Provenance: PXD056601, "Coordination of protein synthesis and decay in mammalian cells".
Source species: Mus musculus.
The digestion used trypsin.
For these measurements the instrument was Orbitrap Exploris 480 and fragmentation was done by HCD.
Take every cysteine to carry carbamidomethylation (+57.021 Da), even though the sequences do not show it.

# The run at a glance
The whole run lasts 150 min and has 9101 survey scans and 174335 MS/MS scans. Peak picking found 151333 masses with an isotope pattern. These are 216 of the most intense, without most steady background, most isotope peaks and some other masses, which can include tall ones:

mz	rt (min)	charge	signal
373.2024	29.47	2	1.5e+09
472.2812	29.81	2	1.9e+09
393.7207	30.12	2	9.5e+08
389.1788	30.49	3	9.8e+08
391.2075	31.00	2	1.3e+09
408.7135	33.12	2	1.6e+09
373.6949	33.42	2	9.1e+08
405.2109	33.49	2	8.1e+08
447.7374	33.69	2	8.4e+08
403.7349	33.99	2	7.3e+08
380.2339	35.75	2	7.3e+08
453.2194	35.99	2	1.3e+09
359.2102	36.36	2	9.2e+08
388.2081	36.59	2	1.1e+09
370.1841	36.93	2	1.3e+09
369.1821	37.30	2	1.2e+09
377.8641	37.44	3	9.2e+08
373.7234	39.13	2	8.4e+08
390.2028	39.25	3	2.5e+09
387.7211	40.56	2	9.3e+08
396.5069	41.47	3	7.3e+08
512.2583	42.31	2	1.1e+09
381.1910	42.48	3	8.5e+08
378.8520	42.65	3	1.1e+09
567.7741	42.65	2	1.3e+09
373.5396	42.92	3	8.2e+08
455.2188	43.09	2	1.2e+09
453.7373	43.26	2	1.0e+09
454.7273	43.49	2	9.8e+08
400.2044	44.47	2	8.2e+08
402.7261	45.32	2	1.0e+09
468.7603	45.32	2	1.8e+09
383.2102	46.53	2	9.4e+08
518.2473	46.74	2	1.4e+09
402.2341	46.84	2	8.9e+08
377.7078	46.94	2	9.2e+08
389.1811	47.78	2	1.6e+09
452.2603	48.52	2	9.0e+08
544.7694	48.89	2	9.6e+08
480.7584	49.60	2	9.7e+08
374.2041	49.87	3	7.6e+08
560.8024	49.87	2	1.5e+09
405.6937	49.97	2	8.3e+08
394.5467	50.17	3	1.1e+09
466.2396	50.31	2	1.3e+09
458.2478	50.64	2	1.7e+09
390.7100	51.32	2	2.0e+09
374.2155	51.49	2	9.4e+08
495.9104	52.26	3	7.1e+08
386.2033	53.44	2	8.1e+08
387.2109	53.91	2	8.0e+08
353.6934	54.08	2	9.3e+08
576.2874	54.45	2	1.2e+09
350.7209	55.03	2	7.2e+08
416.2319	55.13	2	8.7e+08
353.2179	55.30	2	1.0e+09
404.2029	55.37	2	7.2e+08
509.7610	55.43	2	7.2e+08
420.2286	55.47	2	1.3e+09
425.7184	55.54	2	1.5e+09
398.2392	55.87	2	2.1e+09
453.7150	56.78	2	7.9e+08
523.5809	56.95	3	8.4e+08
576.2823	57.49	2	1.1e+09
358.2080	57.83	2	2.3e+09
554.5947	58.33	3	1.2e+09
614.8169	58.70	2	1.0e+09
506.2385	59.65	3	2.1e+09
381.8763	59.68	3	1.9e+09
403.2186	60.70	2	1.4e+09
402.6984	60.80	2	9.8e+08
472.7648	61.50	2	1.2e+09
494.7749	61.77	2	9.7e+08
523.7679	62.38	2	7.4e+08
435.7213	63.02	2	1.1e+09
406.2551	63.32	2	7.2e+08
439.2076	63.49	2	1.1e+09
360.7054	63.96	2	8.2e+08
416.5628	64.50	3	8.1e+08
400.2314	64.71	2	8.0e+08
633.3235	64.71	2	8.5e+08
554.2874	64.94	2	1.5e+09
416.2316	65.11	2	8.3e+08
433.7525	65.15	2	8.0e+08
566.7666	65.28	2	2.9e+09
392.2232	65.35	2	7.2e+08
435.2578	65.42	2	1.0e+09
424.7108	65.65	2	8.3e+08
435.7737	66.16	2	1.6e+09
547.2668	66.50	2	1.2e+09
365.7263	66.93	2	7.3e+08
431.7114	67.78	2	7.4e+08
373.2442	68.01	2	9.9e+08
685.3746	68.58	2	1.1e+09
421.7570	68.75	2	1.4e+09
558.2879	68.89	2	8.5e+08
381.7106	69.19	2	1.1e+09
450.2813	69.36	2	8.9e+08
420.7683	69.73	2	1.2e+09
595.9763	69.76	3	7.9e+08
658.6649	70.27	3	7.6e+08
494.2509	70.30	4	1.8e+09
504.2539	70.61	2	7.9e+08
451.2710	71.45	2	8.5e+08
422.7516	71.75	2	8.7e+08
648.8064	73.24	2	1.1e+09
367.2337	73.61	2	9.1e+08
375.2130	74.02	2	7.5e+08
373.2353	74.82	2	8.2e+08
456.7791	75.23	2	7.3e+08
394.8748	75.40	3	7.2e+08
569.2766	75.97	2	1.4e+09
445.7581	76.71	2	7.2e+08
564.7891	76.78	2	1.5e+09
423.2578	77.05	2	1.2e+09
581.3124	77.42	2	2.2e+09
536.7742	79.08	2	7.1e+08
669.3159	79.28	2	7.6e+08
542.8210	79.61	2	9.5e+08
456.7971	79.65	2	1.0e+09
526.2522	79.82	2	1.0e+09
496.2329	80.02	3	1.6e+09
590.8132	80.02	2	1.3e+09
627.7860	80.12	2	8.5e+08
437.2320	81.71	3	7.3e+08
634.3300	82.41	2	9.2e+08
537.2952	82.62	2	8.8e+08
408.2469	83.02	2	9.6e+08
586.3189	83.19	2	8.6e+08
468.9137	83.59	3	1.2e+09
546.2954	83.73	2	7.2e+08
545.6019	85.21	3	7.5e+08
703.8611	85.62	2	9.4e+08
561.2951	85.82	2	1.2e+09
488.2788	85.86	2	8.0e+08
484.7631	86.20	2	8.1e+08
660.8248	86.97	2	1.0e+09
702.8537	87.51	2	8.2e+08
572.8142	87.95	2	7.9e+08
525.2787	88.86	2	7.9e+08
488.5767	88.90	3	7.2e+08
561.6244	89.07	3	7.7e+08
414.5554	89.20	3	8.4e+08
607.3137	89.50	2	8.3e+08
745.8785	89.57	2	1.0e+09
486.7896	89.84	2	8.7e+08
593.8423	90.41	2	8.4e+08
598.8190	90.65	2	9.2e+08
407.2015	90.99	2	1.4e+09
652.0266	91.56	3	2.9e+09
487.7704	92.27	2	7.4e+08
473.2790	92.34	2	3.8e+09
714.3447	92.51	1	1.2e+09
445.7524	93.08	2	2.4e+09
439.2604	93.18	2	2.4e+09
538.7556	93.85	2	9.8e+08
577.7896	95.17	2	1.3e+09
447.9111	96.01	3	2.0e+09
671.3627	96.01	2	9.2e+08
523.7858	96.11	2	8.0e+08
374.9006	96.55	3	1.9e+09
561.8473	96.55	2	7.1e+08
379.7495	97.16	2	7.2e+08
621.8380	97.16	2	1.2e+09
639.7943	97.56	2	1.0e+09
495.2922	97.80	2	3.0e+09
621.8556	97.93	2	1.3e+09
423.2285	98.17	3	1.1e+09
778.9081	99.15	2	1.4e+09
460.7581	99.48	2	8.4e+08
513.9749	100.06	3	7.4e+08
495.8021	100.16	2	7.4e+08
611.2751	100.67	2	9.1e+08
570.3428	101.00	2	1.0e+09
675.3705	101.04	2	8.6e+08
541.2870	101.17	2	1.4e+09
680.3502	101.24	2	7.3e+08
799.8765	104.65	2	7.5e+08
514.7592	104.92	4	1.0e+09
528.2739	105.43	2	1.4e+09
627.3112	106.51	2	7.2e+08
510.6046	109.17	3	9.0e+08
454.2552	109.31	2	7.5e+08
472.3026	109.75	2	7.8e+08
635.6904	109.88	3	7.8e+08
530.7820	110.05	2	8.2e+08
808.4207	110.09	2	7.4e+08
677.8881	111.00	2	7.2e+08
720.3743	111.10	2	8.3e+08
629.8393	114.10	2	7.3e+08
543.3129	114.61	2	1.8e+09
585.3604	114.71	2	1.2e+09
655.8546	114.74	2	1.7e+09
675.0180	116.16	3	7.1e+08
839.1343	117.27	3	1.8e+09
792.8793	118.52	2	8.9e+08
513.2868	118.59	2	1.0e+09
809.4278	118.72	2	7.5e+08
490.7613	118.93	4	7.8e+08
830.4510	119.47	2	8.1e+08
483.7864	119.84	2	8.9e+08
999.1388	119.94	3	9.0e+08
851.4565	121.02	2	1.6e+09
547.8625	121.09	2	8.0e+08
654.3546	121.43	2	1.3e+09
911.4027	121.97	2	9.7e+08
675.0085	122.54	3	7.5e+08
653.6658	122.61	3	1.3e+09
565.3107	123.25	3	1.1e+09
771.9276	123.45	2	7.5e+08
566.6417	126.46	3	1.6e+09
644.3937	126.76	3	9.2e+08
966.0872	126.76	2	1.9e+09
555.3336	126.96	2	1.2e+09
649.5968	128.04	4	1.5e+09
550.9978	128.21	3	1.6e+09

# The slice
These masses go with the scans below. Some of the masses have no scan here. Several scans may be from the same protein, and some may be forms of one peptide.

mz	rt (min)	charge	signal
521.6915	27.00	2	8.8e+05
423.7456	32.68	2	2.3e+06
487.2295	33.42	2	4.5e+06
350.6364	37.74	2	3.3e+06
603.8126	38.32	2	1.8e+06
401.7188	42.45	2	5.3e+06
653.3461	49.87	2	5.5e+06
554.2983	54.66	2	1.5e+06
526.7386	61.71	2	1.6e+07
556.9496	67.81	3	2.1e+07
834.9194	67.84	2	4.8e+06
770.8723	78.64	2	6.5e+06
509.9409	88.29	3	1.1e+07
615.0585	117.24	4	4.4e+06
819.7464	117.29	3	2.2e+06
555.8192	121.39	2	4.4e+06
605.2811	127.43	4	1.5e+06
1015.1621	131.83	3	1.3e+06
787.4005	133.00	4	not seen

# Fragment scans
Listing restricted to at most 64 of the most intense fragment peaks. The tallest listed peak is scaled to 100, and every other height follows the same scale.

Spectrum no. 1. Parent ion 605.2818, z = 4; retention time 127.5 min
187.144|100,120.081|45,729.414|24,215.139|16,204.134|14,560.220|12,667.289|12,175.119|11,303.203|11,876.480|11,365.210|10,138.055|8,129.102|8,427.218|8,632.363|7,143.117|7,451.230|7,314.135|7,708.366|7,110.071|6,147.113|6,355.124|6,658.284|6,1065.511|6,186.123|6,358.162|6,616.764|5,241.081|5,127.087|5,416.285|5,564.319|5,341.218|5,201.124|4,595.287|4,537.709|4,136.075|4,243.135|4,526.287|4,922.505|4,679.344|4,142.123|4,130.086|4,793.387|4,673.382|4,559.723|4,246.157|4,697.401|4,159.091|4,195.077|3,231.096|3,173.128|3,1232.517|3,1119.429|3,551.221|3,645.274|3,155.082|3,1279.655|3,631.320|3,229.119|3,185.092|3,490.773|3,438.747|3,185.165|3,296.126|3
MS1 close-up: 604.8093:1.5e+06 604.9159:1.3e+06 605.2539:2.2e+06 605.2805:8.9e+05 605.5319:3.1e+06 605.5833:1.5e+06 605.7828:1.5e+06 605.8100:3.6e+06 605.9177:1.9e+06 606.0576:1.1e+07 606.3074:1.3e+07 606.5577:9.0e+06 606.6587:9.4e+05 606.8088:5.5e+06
Identified fragments: 147.113 [y1]; 729.414 [y6]; 365.210 [y6^2]; 876.480 [y7]; 438.747 [y7^2]; 1065.511 [y18^2]; 129.102 [y1-H2O]; 130.086 [y1-NH3]; 120.081 [Imm-F]; 136.075 [Imm-Y]
Putative peptide: GCATENACALYMTVFNNIQIK
Reliability: low
Next best: n/a

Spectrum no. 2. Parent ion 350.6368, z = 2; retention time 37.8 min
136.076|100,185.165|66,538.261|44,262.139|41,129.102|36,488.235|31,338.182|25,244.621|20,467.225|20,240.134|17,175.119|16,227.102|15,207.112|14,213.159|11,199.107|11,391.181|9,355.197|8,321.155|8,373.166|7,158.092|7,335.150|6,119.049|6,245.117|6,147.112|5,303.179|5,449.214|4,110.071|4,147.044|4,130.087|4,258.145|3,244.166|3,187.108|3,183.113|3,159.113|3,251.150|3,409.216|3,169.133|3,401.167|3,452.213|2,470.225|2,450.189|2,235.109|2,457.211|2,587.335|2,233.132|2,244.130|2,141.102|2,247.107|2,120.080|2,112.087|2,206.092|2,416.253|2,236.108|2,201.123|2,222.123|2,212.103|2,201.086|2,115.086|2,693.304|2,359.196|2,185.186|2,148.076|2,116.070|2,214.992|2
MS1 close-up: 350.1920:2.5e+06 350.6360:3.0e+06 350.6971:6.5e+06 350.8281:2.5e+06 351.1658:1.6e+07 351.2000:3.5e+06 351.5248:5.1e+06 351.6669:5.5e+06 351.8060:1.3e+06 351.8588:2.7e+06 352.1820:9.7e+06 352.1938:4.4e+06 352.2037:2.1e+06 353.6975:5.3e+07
Identified fragments: no ion series assigned
Putative peptide: not identified

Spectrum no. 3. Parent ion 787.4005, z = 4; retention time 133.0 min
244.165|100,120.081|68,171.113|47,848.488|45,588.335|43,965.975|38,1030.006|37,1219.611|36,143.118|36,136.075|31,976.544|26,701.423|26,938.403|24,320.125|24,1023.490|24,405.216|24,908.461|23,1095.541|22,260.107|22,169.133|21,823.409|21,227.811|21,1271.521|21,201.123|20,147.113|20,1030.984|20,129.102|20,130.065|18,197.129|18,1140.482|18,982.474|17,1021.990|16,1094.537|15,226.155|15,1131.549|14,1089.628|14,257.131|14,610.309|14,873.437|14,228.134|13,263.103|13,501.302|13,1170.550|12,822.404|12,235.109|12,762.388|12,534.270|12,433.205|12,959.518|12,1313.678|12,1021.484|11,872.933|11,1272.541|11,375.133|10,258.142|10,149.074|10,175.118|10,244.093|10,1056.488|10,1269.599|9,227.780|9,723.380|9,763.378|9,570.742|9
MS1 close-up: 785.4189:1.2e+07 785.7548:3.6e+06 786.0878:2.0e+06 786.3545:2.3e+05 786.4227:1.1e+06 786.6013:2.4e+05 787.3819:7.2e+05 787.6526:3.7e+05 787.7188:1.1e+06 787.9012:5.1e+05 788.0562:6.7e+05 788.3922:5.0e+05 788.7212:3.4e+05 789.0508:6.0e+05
Identified fragments: 147.113 [y1]; 534.270 [y4]; 1023.490 [y8]; 1219.611 [y10]; 610.309 [y10^2]; 263.103 [b2]; 320.125 [b3]; 433.205 [b4]; 129.102 [y1-H2O]; 258.142 [y2-NH3]; 1170.550 [b11-H2O]; 235.109 [a2]; 405.216 [a4]; 120.081 [Imm-F]; 136.075 [Imm-Y]
Putative peptide: FDGILGMGYPHISVNNVLPVFDNLMQQK
Reliability: fairly high
Next best: n/a

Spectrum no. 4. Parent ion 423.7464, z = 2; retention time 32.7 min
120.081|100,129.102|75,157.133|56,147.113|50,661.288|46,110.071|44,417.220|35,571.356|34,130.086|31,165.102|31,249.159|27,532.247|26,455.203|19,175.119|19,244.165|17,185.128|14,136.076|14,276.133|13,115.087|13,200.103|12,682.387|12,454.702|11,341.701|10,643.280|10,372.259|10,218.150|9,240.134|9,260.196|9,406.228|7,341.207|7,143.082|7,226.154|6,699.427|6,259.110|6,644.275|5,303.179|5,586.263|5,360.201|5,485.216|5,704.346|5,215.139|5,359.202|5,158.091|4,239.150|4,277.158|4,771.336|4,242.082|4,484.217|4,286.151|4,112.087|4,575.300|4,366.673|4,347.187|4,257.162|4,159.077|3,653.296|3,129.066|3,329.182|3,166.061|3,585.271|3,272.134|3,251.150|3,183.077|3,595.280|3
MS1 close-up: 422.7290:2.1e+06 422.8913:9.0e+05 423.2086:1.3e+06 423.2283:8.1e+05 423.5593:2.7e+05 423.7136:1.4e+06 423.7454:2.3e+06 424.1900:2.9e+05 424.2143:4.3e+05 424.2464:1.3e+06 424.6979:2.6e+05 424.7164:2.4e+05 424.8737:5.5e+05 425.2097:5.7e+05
Identified fragments: 147.113 [y1]; 244.165 [y2]; 372.259 [y3]; 571.356 [y5]; 276.133 [b2]; 129.102 [y1-H2O]; 130.086 [y1-NH3]; 226.154 [y2-H2O]; 682.387 [y6-NH3]; 341.701 [y6-NH3^2]; 259.110 [b2-NH3]; 120.081 [Imm-F]
Putative peptide: FQAQKPK
Reliability: high
Next best: n/a

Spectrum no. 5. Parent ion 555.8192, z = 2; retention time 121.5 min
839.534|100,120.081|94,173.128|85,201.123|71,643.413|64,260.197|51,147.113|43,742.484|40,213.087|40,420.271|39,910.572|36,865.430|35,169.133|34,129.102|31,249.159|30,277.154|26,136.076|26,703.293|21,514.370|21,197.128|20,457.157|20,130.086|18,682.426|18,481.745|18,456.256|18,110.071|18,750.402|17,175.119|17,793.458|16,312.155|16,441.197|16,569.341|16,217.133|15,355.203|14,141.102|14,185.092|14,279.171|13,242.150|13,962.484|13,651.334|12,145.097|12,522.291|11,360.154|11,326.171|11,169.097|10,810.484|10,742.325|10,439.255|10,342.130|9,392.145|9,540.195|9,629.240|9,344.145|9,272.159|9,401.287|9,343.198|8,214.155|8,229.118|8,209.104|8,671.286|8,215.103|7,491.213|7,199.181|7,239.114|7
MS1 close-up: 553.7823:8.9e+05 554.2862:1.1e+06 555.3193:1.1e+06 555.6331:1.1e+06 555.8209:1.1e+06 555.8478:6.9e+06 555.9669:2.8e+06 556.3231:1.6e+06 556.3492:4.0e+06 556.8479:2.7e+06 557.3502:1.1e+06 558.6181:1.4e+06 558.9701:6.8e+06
Identified fragments: no ion series assigned
Putative peptide: no peptide assigned
Part of the spectrum fits: APDEDTLIQLLTHAK, charge 3, m/z 555.63; its peaks: 147.113 [y1]; 169.097 [b2]; 456.256 [y4]; 569.341 [y5]; 629.240 [b6]; 682.426 [y6]; 742.325 [b7]; 810.484 [y7]

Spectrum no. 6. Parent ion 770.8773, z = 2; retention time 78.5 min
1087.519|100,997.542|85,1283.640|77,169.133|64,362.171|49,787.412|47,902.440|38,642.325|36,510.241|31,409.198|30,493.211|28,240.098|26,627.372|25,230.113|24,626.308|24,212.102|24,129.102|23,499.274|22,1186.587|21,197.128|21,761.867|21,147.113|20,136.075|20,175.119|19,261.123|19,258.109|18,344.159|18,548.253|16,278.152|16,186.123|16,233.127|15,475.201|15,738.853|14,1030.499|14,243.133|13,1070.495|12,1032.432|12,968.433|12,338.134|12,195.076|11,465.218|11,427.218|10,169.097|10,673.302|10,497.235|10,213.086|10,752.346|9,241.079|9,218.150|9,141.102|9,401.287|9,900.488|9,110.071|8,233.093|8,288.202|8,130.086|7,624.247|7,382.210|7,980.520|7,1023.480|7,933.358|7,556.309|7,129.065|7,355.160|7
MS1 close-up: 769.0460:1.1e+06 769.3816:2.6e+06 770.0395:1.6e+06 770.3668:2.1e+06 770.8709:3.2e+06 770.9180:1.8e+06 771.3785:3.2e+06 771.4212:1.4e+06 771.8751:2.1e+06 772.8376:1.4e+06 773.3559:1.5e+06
Identified fragments: 175.119 [y1]; 288.202 [y2]; 401.287 [y3]; 787.412 [y6]; 902.440 [y7]; 1030.499 [y8]; 1087.519 [y9]; 1186.587 [y10]; 1283.640 [y11]; 642.325 [y11^2]; 258.109 [b2]; 355.160 [b3]; 1070.495 [y9-NH3]; 240.098 [b2-H2O]; 241.079 [b2-NH3]; 338.134 [b3-NH3]; 230.113 [a2]; 761.867 [precursor-H2O^2]; 382.210 [int PVGQ]; 497.235 [int PVGQD]
Putative peptide: QEPVGQDCPELLR
Reliability: high
Next best: n/a

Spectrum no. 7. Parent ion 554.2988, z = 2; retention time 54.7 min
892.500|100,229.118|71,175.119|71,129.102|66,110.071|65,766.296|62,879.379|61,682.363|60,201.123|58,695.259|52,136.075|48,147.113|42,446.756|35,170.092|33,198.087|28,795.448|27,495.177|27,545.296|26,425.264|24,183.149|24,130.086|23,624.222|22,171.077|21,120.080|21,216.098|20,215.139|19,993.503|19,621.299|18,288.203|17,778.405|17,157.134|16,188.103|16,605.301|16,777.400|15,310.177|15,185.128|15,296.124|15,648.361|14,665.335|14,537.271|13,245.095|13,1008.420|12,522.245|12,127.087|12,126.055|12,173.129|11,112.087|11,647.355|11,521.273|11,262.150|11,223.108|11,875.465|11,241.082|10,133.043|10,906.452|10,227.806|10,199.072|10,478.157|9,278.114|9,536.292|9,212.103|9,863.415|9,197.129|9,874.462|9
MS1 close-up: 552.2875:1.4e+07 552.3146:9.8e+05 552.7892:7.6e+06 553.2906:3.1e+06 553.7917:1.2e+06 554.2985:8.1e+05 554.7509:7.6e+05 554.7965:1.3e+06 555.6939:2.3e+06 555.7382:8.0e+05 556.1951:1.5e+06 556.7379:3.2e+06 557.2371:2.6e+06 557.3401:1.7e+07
Identified fragments: 175.119 [y1]; 288.203 [y2]; 425.264 [y3]; 682.363 [y5]; 795.448 [y6]; 892.500 [y7]; 446.756 [y7^2]; 216.098 [b2]; 536.292 [y4-H2O]; 198.087 [b2-H2O]; 199.072 [b2-NH3]; 296.124 [b3-NH3]; 537.271 [b5-NH3]; 188.103 [a2]; 545.296 [precursor-H2O^2]; 605.301 [int PLQEH]; 110.071 [Imm-H]; 112.087 [Imm-R-NH3]
Putative peptide: QSPLQEHLR
Reliability: high
Next best: n/a

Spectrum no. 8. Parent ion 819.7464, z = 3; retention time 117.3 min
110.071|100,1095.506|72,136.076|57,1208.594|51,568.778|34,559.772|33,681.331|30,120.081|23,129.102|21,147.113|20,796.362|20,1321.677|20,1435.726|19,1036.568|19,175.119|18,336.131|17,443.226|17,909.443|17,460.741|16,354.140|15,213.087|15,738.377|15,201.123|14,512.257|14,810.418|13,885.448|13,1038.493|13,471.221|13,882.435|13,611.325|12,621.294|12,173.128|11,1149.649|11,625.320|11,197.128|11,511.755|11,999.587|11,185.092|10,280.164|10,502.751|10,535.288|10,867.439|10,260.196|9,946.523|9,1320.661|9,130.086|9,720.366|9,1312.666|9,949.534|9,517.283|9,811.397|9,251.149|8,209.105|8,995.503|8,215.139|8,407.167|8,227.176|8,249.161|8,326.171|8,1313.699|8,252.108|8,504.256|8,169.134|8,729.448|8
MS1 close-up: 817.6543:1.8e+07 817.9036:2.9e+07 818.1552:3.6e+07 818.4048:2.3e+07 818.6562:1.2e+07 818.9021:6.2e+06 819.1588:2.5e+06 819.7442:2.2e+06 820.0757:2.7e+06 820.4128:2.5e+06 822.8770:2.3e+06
Identified fragments: 175.119 [y1]; 681.331 [y5]; 796.362 [y6]; 909.443 [y7]; 1038.493 [y8]; 1095.506 [y9]; 1208.594 [y10]; 1321.677 [y11]; 1435.726 [y12]; 354.140 [b3]; 738.377 [b7]; 885.448 [b8]; 443.226 [b8^2]; 511.755 [b9^2]; 568.778 [b10^2]; 625.320 [b11^2]; 336.131 [b3-H2O]; 407.167 [b4-H2O]; 621.294 [b6-H2O]; 720.366 [b7-H2O]; 867.439 [b8-H2O]; 502.751 [b9-H2O^2]; 559.772 [b10-H2O^2]; 197.128 [int TL-H2O]; 209.105 [int HA]; 215.139 [int TL]; 227.176 [int LL]; 252.108 [int HN]; 110.071 [Imm-H]; 120.081 [Imm-F]; 136.076 [Imm-Y]; 512.257 [b9^2 M+1]
Putative peptide: ESHATLVFHNLLGEIDQQYSR
Reliability: high
Next best: n/a
Apparently also in the isolation window: EPVYLSGYGVELAIK, charge 2, m/z 819.44; its peaks: 147.113 [y1]; 260.196 [y2]; 326.171 [b3]; 729.448 [y7]; 949.534 [y9]; 1036.568 [y10]; 1149.649 [y11]

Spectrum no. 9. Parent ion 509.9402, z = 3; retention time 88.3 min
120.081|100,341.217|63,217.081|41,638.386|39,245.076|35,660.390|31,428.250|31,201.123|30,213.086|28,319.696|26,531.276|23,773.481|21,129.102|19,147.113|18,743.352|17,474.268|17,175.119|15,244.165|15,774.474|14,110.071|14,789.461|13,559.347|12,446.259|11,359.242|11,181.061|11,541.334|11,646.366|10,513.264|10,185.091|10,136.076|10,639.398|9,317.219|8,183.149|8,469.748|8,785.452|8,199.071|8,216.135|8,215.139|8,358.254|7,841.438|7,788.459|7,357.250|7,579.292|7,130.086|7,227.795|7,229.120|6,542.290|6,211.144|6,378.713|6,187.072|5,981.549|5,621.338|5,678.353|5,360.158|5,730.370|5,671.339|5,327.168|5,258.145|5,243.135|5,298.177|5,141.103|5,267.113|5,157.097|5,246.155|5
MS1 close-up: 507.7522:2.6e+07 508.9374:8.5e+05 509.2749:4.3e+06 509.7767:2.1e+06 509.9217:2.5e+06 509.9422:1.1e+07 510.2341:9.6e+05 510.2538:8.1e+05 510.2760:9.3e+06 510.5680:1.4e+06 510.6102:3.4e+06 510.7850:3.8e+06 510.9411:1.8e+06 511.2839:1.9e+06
Identified fragments: 147.113 [y1]; 244.165 [y2]; 341.217 [y3]; 428.250 [y4]; 541.334 [y5]; 638.386 [y6]; 319.696 [y6^2]; 785.452 [y7]; 216.135 [b2]; 531.276 [b5]; 743.352 [b7]; 129.102 [y1-H2O]; 130.086 [y1-NH3]; 327.168 [b3-H2O]; 513.264 [b5-H2O]; 157.097 [int SP-CO]; 183.149 [int PL-CO]; 185.091 [int SP]; 199.071 [int ES-H2O]; 201.123 [int LS]; 211.144 [int PL]; 213.086 [int PD]; 217.081 [int ES]; 258.145 [int KE]; 298.177 [int PLS]; 360.158 [int PDF]; 120.081 [Imm-F]
Putative peptide: SKESVPDFPLSPPK
Reliability: high
Next best: n/a

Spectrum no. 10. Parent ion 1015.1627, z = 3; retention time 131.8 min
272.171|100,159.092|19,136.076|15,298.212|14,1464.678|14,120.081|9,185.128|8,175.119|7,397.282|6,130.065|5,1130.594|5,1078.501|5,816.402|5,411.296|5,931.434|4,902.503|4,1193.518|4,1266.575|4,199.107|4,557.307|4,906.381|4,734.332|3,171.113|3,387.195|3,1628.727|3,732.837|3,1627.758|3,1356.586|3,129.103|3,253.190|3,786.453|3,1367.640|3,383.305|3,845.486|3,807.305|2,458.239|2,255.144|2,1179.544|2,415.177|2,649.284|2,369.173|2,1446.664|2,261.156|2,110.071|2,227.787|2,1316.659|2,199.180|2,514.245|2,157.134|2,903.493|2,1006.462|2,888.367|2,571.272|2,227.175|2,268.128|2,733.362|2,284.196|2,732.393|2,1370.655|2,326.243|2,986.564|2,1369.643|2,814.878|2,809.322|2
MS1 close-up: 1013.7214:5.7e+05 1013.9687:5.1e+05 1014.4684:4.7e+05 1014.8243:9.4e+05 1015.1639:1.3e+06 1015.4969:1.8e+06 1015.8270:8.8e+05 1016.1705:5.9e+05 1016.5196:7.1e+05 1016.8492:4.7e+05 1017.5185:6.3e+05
Identified fragments: 175.119 [y1]; 272.171 [y2]; 387.195 [y3]; 458.239 [y4]; 557.307 [y5]; 816.402 [y7]; 931.434 [y8]; 1078.501 [y9]; 1179.544 [y10]; 1266.575 [y11]; 1367.640 [y12]; 1464.678 [y13]; 732.837 [y13^2]; 1627.758 [y14]; 185.128 [b2]; 298.212 [b3]; 411.296 [b4]; 845.486 [b8]; 902.503 [b9]; 1130.594 [b11]; 1316.659 [b12]; 255.144 [y2-NH3]; 1446.664 [y13-H2O]; 157.134 [a2]; 383.305 [a4]; 171.113 [int VA]; 199.107 [int PT]; 199.180 [int II-CO]; 227.175 [int II]; 326.243 [int IIV]; 397.282 [int AIIV]; 415.177 [int PMW]; 514.245 [int PMWV]; 649.284 [int PTSTFD]; 120.081 [Imm-F]; 136.076 [Imm-Y]; 159.092 [Imm-W]
Putative peptide: IAIIVGDYGPMWVYPTSTFDCVVADPR via the M+1 peak
Reliability: high
Next best: n/a

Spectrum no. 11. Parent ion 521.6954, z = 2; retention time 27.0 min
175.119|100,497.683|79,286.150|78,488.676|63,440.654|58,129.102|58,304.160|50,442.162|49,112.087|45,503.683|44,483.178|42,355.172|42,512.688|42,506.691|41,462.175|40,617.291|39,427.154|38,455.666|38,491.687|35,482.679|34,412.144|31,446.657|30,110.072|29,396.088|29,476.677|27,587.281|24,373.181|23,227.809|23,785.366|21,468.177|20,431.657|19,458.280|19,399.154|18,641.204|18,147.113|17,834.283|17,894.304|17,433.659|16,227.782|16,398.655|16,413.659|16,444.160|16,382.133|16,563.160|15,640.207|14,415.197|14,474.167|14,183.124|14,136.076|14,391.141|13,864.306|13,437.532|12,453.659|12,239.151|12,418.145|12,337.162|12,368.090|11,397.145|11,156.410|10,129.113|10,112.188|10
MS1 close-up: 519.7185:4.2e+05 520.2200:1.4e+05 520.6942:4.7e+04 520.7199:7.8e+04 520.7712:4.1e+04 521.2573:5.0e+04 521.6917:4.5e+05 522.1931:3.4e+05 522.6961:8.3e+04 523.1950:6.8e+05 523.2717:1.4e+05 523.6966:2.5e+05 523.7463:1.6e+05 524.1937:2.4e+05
Identified fragments: no ion series assigned
Putative peptide: unassigned

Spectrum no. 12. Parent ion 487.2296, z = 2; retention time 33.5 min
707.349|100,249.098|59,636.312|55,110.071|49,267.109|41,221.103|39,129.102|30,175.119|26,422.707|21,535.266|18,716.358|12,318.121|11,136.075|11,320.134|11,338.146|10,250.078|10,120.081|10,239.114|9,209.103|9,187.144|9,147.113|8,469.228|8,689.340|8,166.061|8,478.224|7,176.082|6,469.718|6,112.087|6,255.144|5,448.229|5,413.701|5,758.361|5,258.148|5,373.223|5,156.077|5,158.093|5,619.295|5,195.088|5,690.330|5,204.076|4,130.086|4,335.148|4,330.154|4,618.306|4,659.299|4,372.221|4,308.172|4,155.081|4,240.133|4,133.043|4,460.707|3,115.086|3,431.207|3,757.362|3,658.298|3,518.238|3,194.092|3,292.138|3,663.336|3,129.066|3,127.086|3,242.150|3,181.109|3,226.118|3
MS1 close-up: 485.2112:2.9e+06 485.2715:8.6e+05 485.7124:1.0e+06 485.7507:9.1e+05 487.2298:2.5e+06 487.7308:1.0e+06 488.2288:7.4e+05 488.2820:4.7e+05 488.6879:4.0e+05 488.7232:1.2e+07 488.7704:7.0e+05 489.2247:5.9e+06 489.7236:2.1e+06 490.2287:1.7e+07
Identified fragments: 175.119 [y1]; 335.148 [y2]; 448.229 [y3]; 535.266 [y4]; 636.312 [y5]; 707.349 [y6]; 422.707 [y7^2]; 267.109 [b2]; 338.146 [b3]; 158.093 [y1-NH3]; 318.121 [y2-NH3]; 431.207 [y3-NH3]; 518.238 [y4-NH3]; 618.306 [y5-H2O]; 689.340 [y6-H2O]; 413.701 [y7-H2O^2]; 249.098 [b2-H2O]; 320.134 [b3-H2O]; 239.114 [a2]; 478.224 [precursor-H2O^2]; 181.109 [int HA-CO]; 209.103 [int HA]; 110.071 [Imm-H]; 112.087 [Imm-R-NH3]; 133.043 [Imm-C(cam)]
Putative peptide: EHATSLCR
Reliability: high
Next best: n/a

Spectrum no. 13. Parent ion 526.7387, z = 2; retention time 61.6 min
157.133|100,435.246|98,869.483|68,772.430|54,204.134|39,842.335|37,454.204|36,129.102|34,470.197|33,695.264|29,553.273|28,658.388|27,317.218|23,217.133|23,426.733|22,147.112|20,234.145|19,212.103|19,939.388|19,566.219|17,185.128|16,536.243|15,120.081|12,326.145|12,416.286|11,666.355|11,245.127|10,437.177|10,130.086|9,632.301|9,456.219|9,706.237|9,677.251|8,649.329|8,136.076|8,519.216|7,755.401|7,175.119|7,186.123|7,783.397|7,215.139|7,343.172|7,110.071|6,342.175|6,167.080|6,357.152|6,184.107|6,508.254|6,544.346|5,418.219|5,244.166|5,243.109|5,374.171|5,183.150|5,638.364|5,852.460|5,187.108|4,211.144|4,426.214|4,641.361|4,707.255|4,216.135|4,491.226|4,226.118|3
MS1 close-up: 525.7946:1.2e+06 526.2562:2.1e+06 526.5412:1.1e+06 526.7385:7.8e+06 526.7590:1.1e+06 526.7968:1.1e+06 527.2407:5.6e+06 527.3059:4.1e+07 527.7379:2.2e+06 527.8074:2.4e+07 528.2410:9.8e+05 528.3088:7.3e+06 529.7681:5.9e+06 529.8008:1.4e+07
Identified fragments: 147.112 [y1]; 234.145 [y2]; 566.219 [y5]; 695.264 [y6]; 842.335 [y7]; 939.388 [y8]; 470.197 [y8^2]; 211.144 [b2]; 129.102 [y1-H2O]; 130.086 [y1-NH3]; 216.135 [y2-H2O]; 677.251 [y6-H2O]; 183.150 [a2]; 374.171 [int PFE]; 120.081 [Imm-F]
Putative peptide: IPFEGCDSK
Reliability: high
Next best: n/a

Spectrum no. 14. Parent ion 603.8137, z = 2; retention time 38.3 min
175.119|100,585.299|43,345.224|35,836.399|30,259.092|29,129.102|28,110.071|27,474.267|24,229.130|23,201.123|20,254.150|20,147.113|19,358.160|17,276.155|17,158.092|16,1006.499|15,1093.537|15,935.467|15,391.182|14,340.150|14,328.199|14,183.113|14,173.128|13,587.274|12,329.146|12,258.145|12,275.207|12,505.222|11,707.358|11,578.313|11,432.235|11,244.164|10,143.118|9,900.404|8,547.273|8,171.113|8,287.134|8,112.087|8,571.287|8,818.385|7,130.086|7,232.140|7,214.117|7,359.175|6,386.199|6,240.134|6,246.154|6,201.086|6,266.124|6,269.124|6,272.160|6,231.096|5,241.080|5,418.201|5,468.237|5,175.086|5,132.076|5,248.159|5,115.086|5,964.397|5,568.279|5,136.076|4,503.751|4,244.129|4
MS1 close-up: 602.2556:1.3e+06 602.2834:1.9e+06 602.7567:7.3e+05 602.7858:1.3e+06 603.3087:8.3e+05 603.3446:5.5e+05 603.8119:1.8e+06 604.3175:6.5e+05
Identified fragments: 147.113 [y1]; 275.207 [y2]; 578.313 [y5]; 707.358 [y6]; 836.399 [y7]; 935.467 [y8]; 468.237 [y8^2]; 1006.499 [y9]; 503.751 [y9^2]; 1093.537 [y10]; 547.273 [y10^2]; 201.123 [b2]; 272.160 [b3]; 129.102 [y1-H2O]; 130.086 [y1-NH3]; 818.385 [y7-H2O]; 183.113 [b2-H2O]; 254.150 [b3-H2O]; 173.128 [a2]; 244.164 [a3]; 240.134 [int SAV-H2O]; 258.145 [int SAV]; 340.150 [int VEE-H2O]; 358.160 [int VEE]
Putative peptide: LSAVEESTDKK
Reliability: high
Next best: n/a

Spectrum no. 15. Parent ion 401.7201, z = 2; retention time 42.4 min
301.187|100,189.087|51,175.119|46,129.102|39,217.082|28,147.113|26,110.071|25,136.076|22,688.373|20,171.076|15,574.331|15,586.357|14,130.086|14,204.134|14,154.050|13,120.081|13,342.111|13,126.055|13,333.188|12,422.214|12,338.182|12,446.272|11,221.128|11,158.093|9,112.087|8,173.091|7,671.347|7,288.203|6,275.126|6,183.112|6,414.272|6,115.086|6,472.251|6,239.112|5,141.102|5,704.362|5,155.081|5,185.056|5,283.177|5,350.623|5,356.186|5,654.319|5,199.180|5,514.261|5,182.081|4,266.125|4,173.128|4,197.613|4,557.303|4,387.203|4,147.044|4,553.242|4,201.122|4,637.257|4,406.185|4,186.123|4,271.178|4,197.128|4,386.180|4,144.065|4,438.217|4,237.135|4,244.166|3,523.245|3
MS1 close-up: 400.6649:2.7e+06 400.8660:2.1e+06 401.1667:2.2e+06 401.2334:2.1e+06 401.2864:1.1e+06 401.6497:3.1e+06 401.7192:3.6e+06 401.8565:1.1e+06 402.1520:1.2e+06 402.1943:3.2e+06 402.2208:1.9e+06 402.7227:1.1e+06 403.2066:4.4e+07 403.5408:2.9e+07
Identified fragments: 147.113 [y1]; 204.134 [y2]; 301.187 [y3]; 414.272 [y4]; 586.357 [y6]; 217.082 [b2]; 129.102 [y1-H2O]; 130.086 [y1-NH3]; 186.123 [y2-H2O]; 283.177 [y3-H2O]; 189.087 [a2]
Putative peptide: SEATIPGK
Reliability: high
Next best: n/a

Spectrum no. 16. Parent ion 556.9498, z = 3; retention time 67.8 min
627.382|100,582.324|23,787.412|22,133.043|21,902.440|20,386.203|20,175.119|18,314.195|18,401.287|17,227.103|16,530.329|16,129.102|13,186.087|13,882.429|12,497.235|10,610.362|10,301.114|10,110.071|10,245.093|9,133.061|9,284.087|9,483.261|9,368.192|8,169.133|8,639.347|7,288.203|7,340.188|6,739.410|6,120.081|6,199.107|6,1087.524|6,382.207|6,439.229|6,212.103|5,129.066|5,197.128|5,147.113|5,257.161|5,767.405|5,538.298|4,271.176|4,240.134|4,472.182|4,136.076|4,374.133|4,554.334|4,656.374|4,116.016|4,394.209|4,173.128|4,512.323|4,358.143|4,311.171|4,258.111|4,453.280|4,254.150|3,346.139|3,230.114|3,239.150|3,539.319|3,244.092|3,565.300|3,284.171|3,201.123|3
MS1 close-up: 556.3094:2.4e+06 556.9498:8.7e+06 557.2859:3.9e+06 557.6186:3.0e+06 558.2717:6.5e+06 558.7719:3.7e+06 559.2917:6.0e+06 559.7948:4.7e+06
Compared with scan 6, this peptide measures about 128.09 Da heavier. Shared peaks include scan 6's y1, y2, y3, y6, y7 and y9. Moved by the same mass: scan 6's b2 to 386.203 (b3 here).
Identified fragments: 175.119 [y1]; 288.203 [y2]; 401.287 [y3]; 530.329 [y4]; 627.382 [y5]; 314.195 [y5^2]; 787.412 [y6]; 394.209 [y6^2]; 902.440 [y7]; 1087.524 [y9]; 257.161 [b2]; 386.203 [b3]; 582.324 [b5]; 639.347 [b6]; 767.405 [b7]; 882.429 [b8]; 271.176 [y2-NH3]; 512.323 [y4-H2O]; 239.150 [b2-H2O]; 240.134 [b2-NH3]; 120.081 [b2-H2O^2]; 368.192 [b3-H2O]; 565.300 [b5-NH3]; 311.171 [b6-H2O^2]; 739.410 [a7]; 169.133 [int PV-CO]; 186.087 [int GQ]; 197.128 [int PV]; 199.107 [int EP-CO]; 227.103 [int EP]; 230.114 [int QE-CO]; 244.092 [int QD]; 254.150 [int PVG]; 258.111 [int QE]; 301.114 [int GQD]; 340.188 [int PEL]; 382.207 [int PVGQ]; 497.235 [int PVGQD]; 133.043 [Imm-C(cam)]
Putative peptide: KQEPVGQDCPELLR
Reliability: high
Next best: n/a

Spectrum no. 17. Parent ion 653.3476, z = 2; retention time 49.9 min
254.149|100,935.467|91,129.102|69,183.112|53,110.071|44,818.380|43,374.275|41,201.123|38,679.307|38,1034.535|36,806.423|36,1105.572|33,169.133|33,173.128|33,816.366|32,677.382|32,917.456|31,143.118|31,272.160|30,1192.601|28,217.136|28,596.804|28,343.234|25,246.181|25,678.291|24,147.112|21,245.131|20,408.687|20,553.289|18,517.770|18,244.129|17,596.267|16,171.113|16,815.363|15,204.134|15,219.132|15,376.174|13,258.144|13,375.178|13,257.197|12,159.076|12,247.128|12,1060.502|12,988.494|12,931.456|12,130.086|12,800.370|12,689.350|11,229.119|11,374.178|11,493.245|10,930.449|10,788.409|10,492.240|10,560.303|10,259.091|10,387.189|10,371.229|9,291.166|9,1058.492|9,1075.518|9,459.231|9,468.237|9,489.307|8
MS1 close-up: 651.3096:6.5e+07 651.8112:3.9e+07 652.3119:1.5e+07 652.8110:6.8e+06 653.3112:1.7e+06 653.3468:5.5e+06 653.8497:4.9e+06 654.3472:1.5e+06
Compared with scan 14, the neutral mass is about 99.07 Da heavier. Shared peaks include that scan's b2 and b3. Moved by the same mass: scan 14's y1 to 246.181 (y2 here), y2 to 374.275 (y3 here), y5 to 677.382 (y6 here), y6 to 806.423 (y7 here), y7 to 935.467 (y8 here).
Identified fragments: 246.181 [y2]; 374.275 [y3]; 489.307 [y4]; 677.382 [y6]; 806.423 [y7]; 935.467 [y8]; 468.237 [y8^2]; 1034.535 [y9]; 517.770 [y9^2]; 1105.572 [y10]; 553.289 [y10^2]; 1192.601 [y11]; 596.804 [y11^2]; 201.123 [b2]; 272.160 [b3]; 371.229 [b4]; 788.409 [y7-H2O]; 917.456 [y8-H2O]; 459.231 [y8-H2O^2]; 183.112 [b2-H2O]; 254.149 [b3-H2O]; 173.128 [a2]; 343.234 [a4]; 143.118 [int AV-CO]; 159.076 [int SA]; 171.113 [int AV]; 229.119 [int VE]; 244.129 [int DK]; 257.197 [int KK]; 258.144 [int SAV]; 259.091 [int EE]; 387.189 [int SAVE]
Putative peptide: LSAVEESTDKKV
Reliability: high
Next best: n/a

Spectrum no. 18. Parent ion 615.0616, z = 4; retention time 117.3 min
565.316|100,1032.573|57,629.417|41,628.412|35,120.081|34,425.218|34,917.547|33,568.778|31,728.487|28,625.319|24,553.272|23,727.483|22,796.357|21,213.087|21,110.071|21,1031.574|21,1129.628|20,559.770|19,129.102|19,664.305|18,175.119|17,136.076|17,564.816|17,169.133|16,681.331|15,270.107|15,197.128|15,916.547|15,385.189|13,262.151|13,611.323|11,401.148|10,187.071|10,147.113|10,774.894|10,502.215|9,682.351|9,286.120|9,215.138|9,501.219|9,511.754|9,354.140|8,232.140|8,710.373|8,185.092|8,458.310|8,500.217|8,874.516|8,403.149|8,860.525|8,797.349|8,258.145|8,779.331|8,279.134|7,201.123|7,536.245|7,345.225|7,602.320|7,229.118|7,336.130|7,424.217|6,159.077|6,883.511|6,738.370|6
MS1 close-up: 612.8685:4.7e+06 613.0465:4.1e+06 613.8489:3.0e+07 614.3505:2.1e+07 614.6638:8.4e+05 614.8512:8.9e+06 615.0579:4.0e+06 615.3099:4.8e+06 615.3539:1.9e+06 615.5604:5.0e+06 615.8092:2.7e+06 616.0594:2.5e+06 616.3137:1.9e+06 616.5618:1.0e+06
The same neutral mass as scan 8, at another charge and at about the same time. Recurring here: that scan's b3, b7, b9^2, b10^2, b11^2, y1, y5 and y6.
Identified fragments: 175.119 [y1]; 262.151 [y2]; 425.218 [y3]; 553.272 [y4]; 681.331 [y5]; 796.357 [y6]; 354.140 [b3]; 738.370 [b7]; 511.754 [b9^2]; 568.778 [b10^2]; 625.319 [b11^2]; 710.373 [b13^2]; 774.894 [b14^2]; 536.245 [y4-NH3]; 664.305 [y5-NH3]; 779.331 [y6-NH3]; 336.130 [b3-H2O]; 559.770 [b10-H2O^2]; 110.071 [Imm-H]; 120.081 [Imm-F]; 136.076 [Imm-Y]
Putative peptide: ESHATLVFHNLLGEIDQQYSR
Reliability: high
Next best: n/a
Apparently also in the isolation window: VPDGMVGLIIGR, charge 2, m/z 613.85; its peaks: 197.128 [b2]; 232.140 [y2]; 345.225 [y3]; 458.310 [y4]; 500.217 [b5]; 628.412 [y6]; 727.483 [y7]

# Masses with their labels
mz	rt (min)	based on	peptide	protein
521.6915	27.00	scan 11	unknown	-
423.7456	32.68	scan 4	FQAQKPK	D8Ertd738e
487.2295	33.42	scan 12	EHATSLCR	Commd4
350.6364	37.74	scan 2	unknown	-
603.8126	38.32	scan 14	LSAVEESTDKK	Mlkl
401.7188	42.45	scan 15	SEATIPGK	D8Ertd738e
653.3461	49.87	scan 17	LSAVEESTDKKV	Mlkl
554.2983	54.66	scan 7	QSPLQEHLR	Commd4
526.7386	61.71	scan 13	IPFEGCDSK	Mlkl
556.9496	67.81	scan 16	KQEPVGQDCPELLR	Mlkl
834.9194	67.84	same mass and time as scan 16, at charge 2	KQEPVGQDCPELLR	Mlkl
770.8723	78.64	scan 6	QEPVGQDCPELLR	Mlkl
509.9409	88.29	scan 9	SKESVPDFPLSPPK	Stmn1
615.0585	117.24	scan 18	ESHATLVFHNLLGEIDQQYSR	Stat3
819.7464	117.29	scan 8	ESHATLVFHNLLGEIDQQYSR	Stat3
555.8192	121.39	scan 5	unknown	-
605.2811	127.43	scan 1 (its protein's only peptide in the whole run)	GCATENACALYMTVFNNIQIK (uncertain)	Lypd8l, if the peptide is right (rests on one peptide)
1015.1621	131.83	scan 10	IAIIVGDYGPMWVYPTSTFDCVVADPR via the M+1 peak	Snx9
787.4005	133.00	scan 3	FDGILGMGYPHISVNNVLPVFDNLMQQK	Ctsd

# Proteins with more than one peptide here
- Scans 4 and 15: 2 peptides of Leydig cell tumor 10 kDa protein homolog (D8Ertd738e, Q8R1F0). These scans cover residues 8-14 and 84-91 of its 94 residues.
- Scans 6, 13, 14, 16 and 17: 5 peptides of Mixed lineage kinase domain-like protein (Mlkl, Q9D2Y4). These scans cover residues 397-405, 416-429 and 461-472 of its 472 residues.
- Scans 7 and 12: 2 peptides of COMM domain-containing protein 4 (Commd4, Q9CQ02). These scans cover residues 101-108 and 114-122 of its 199 residues.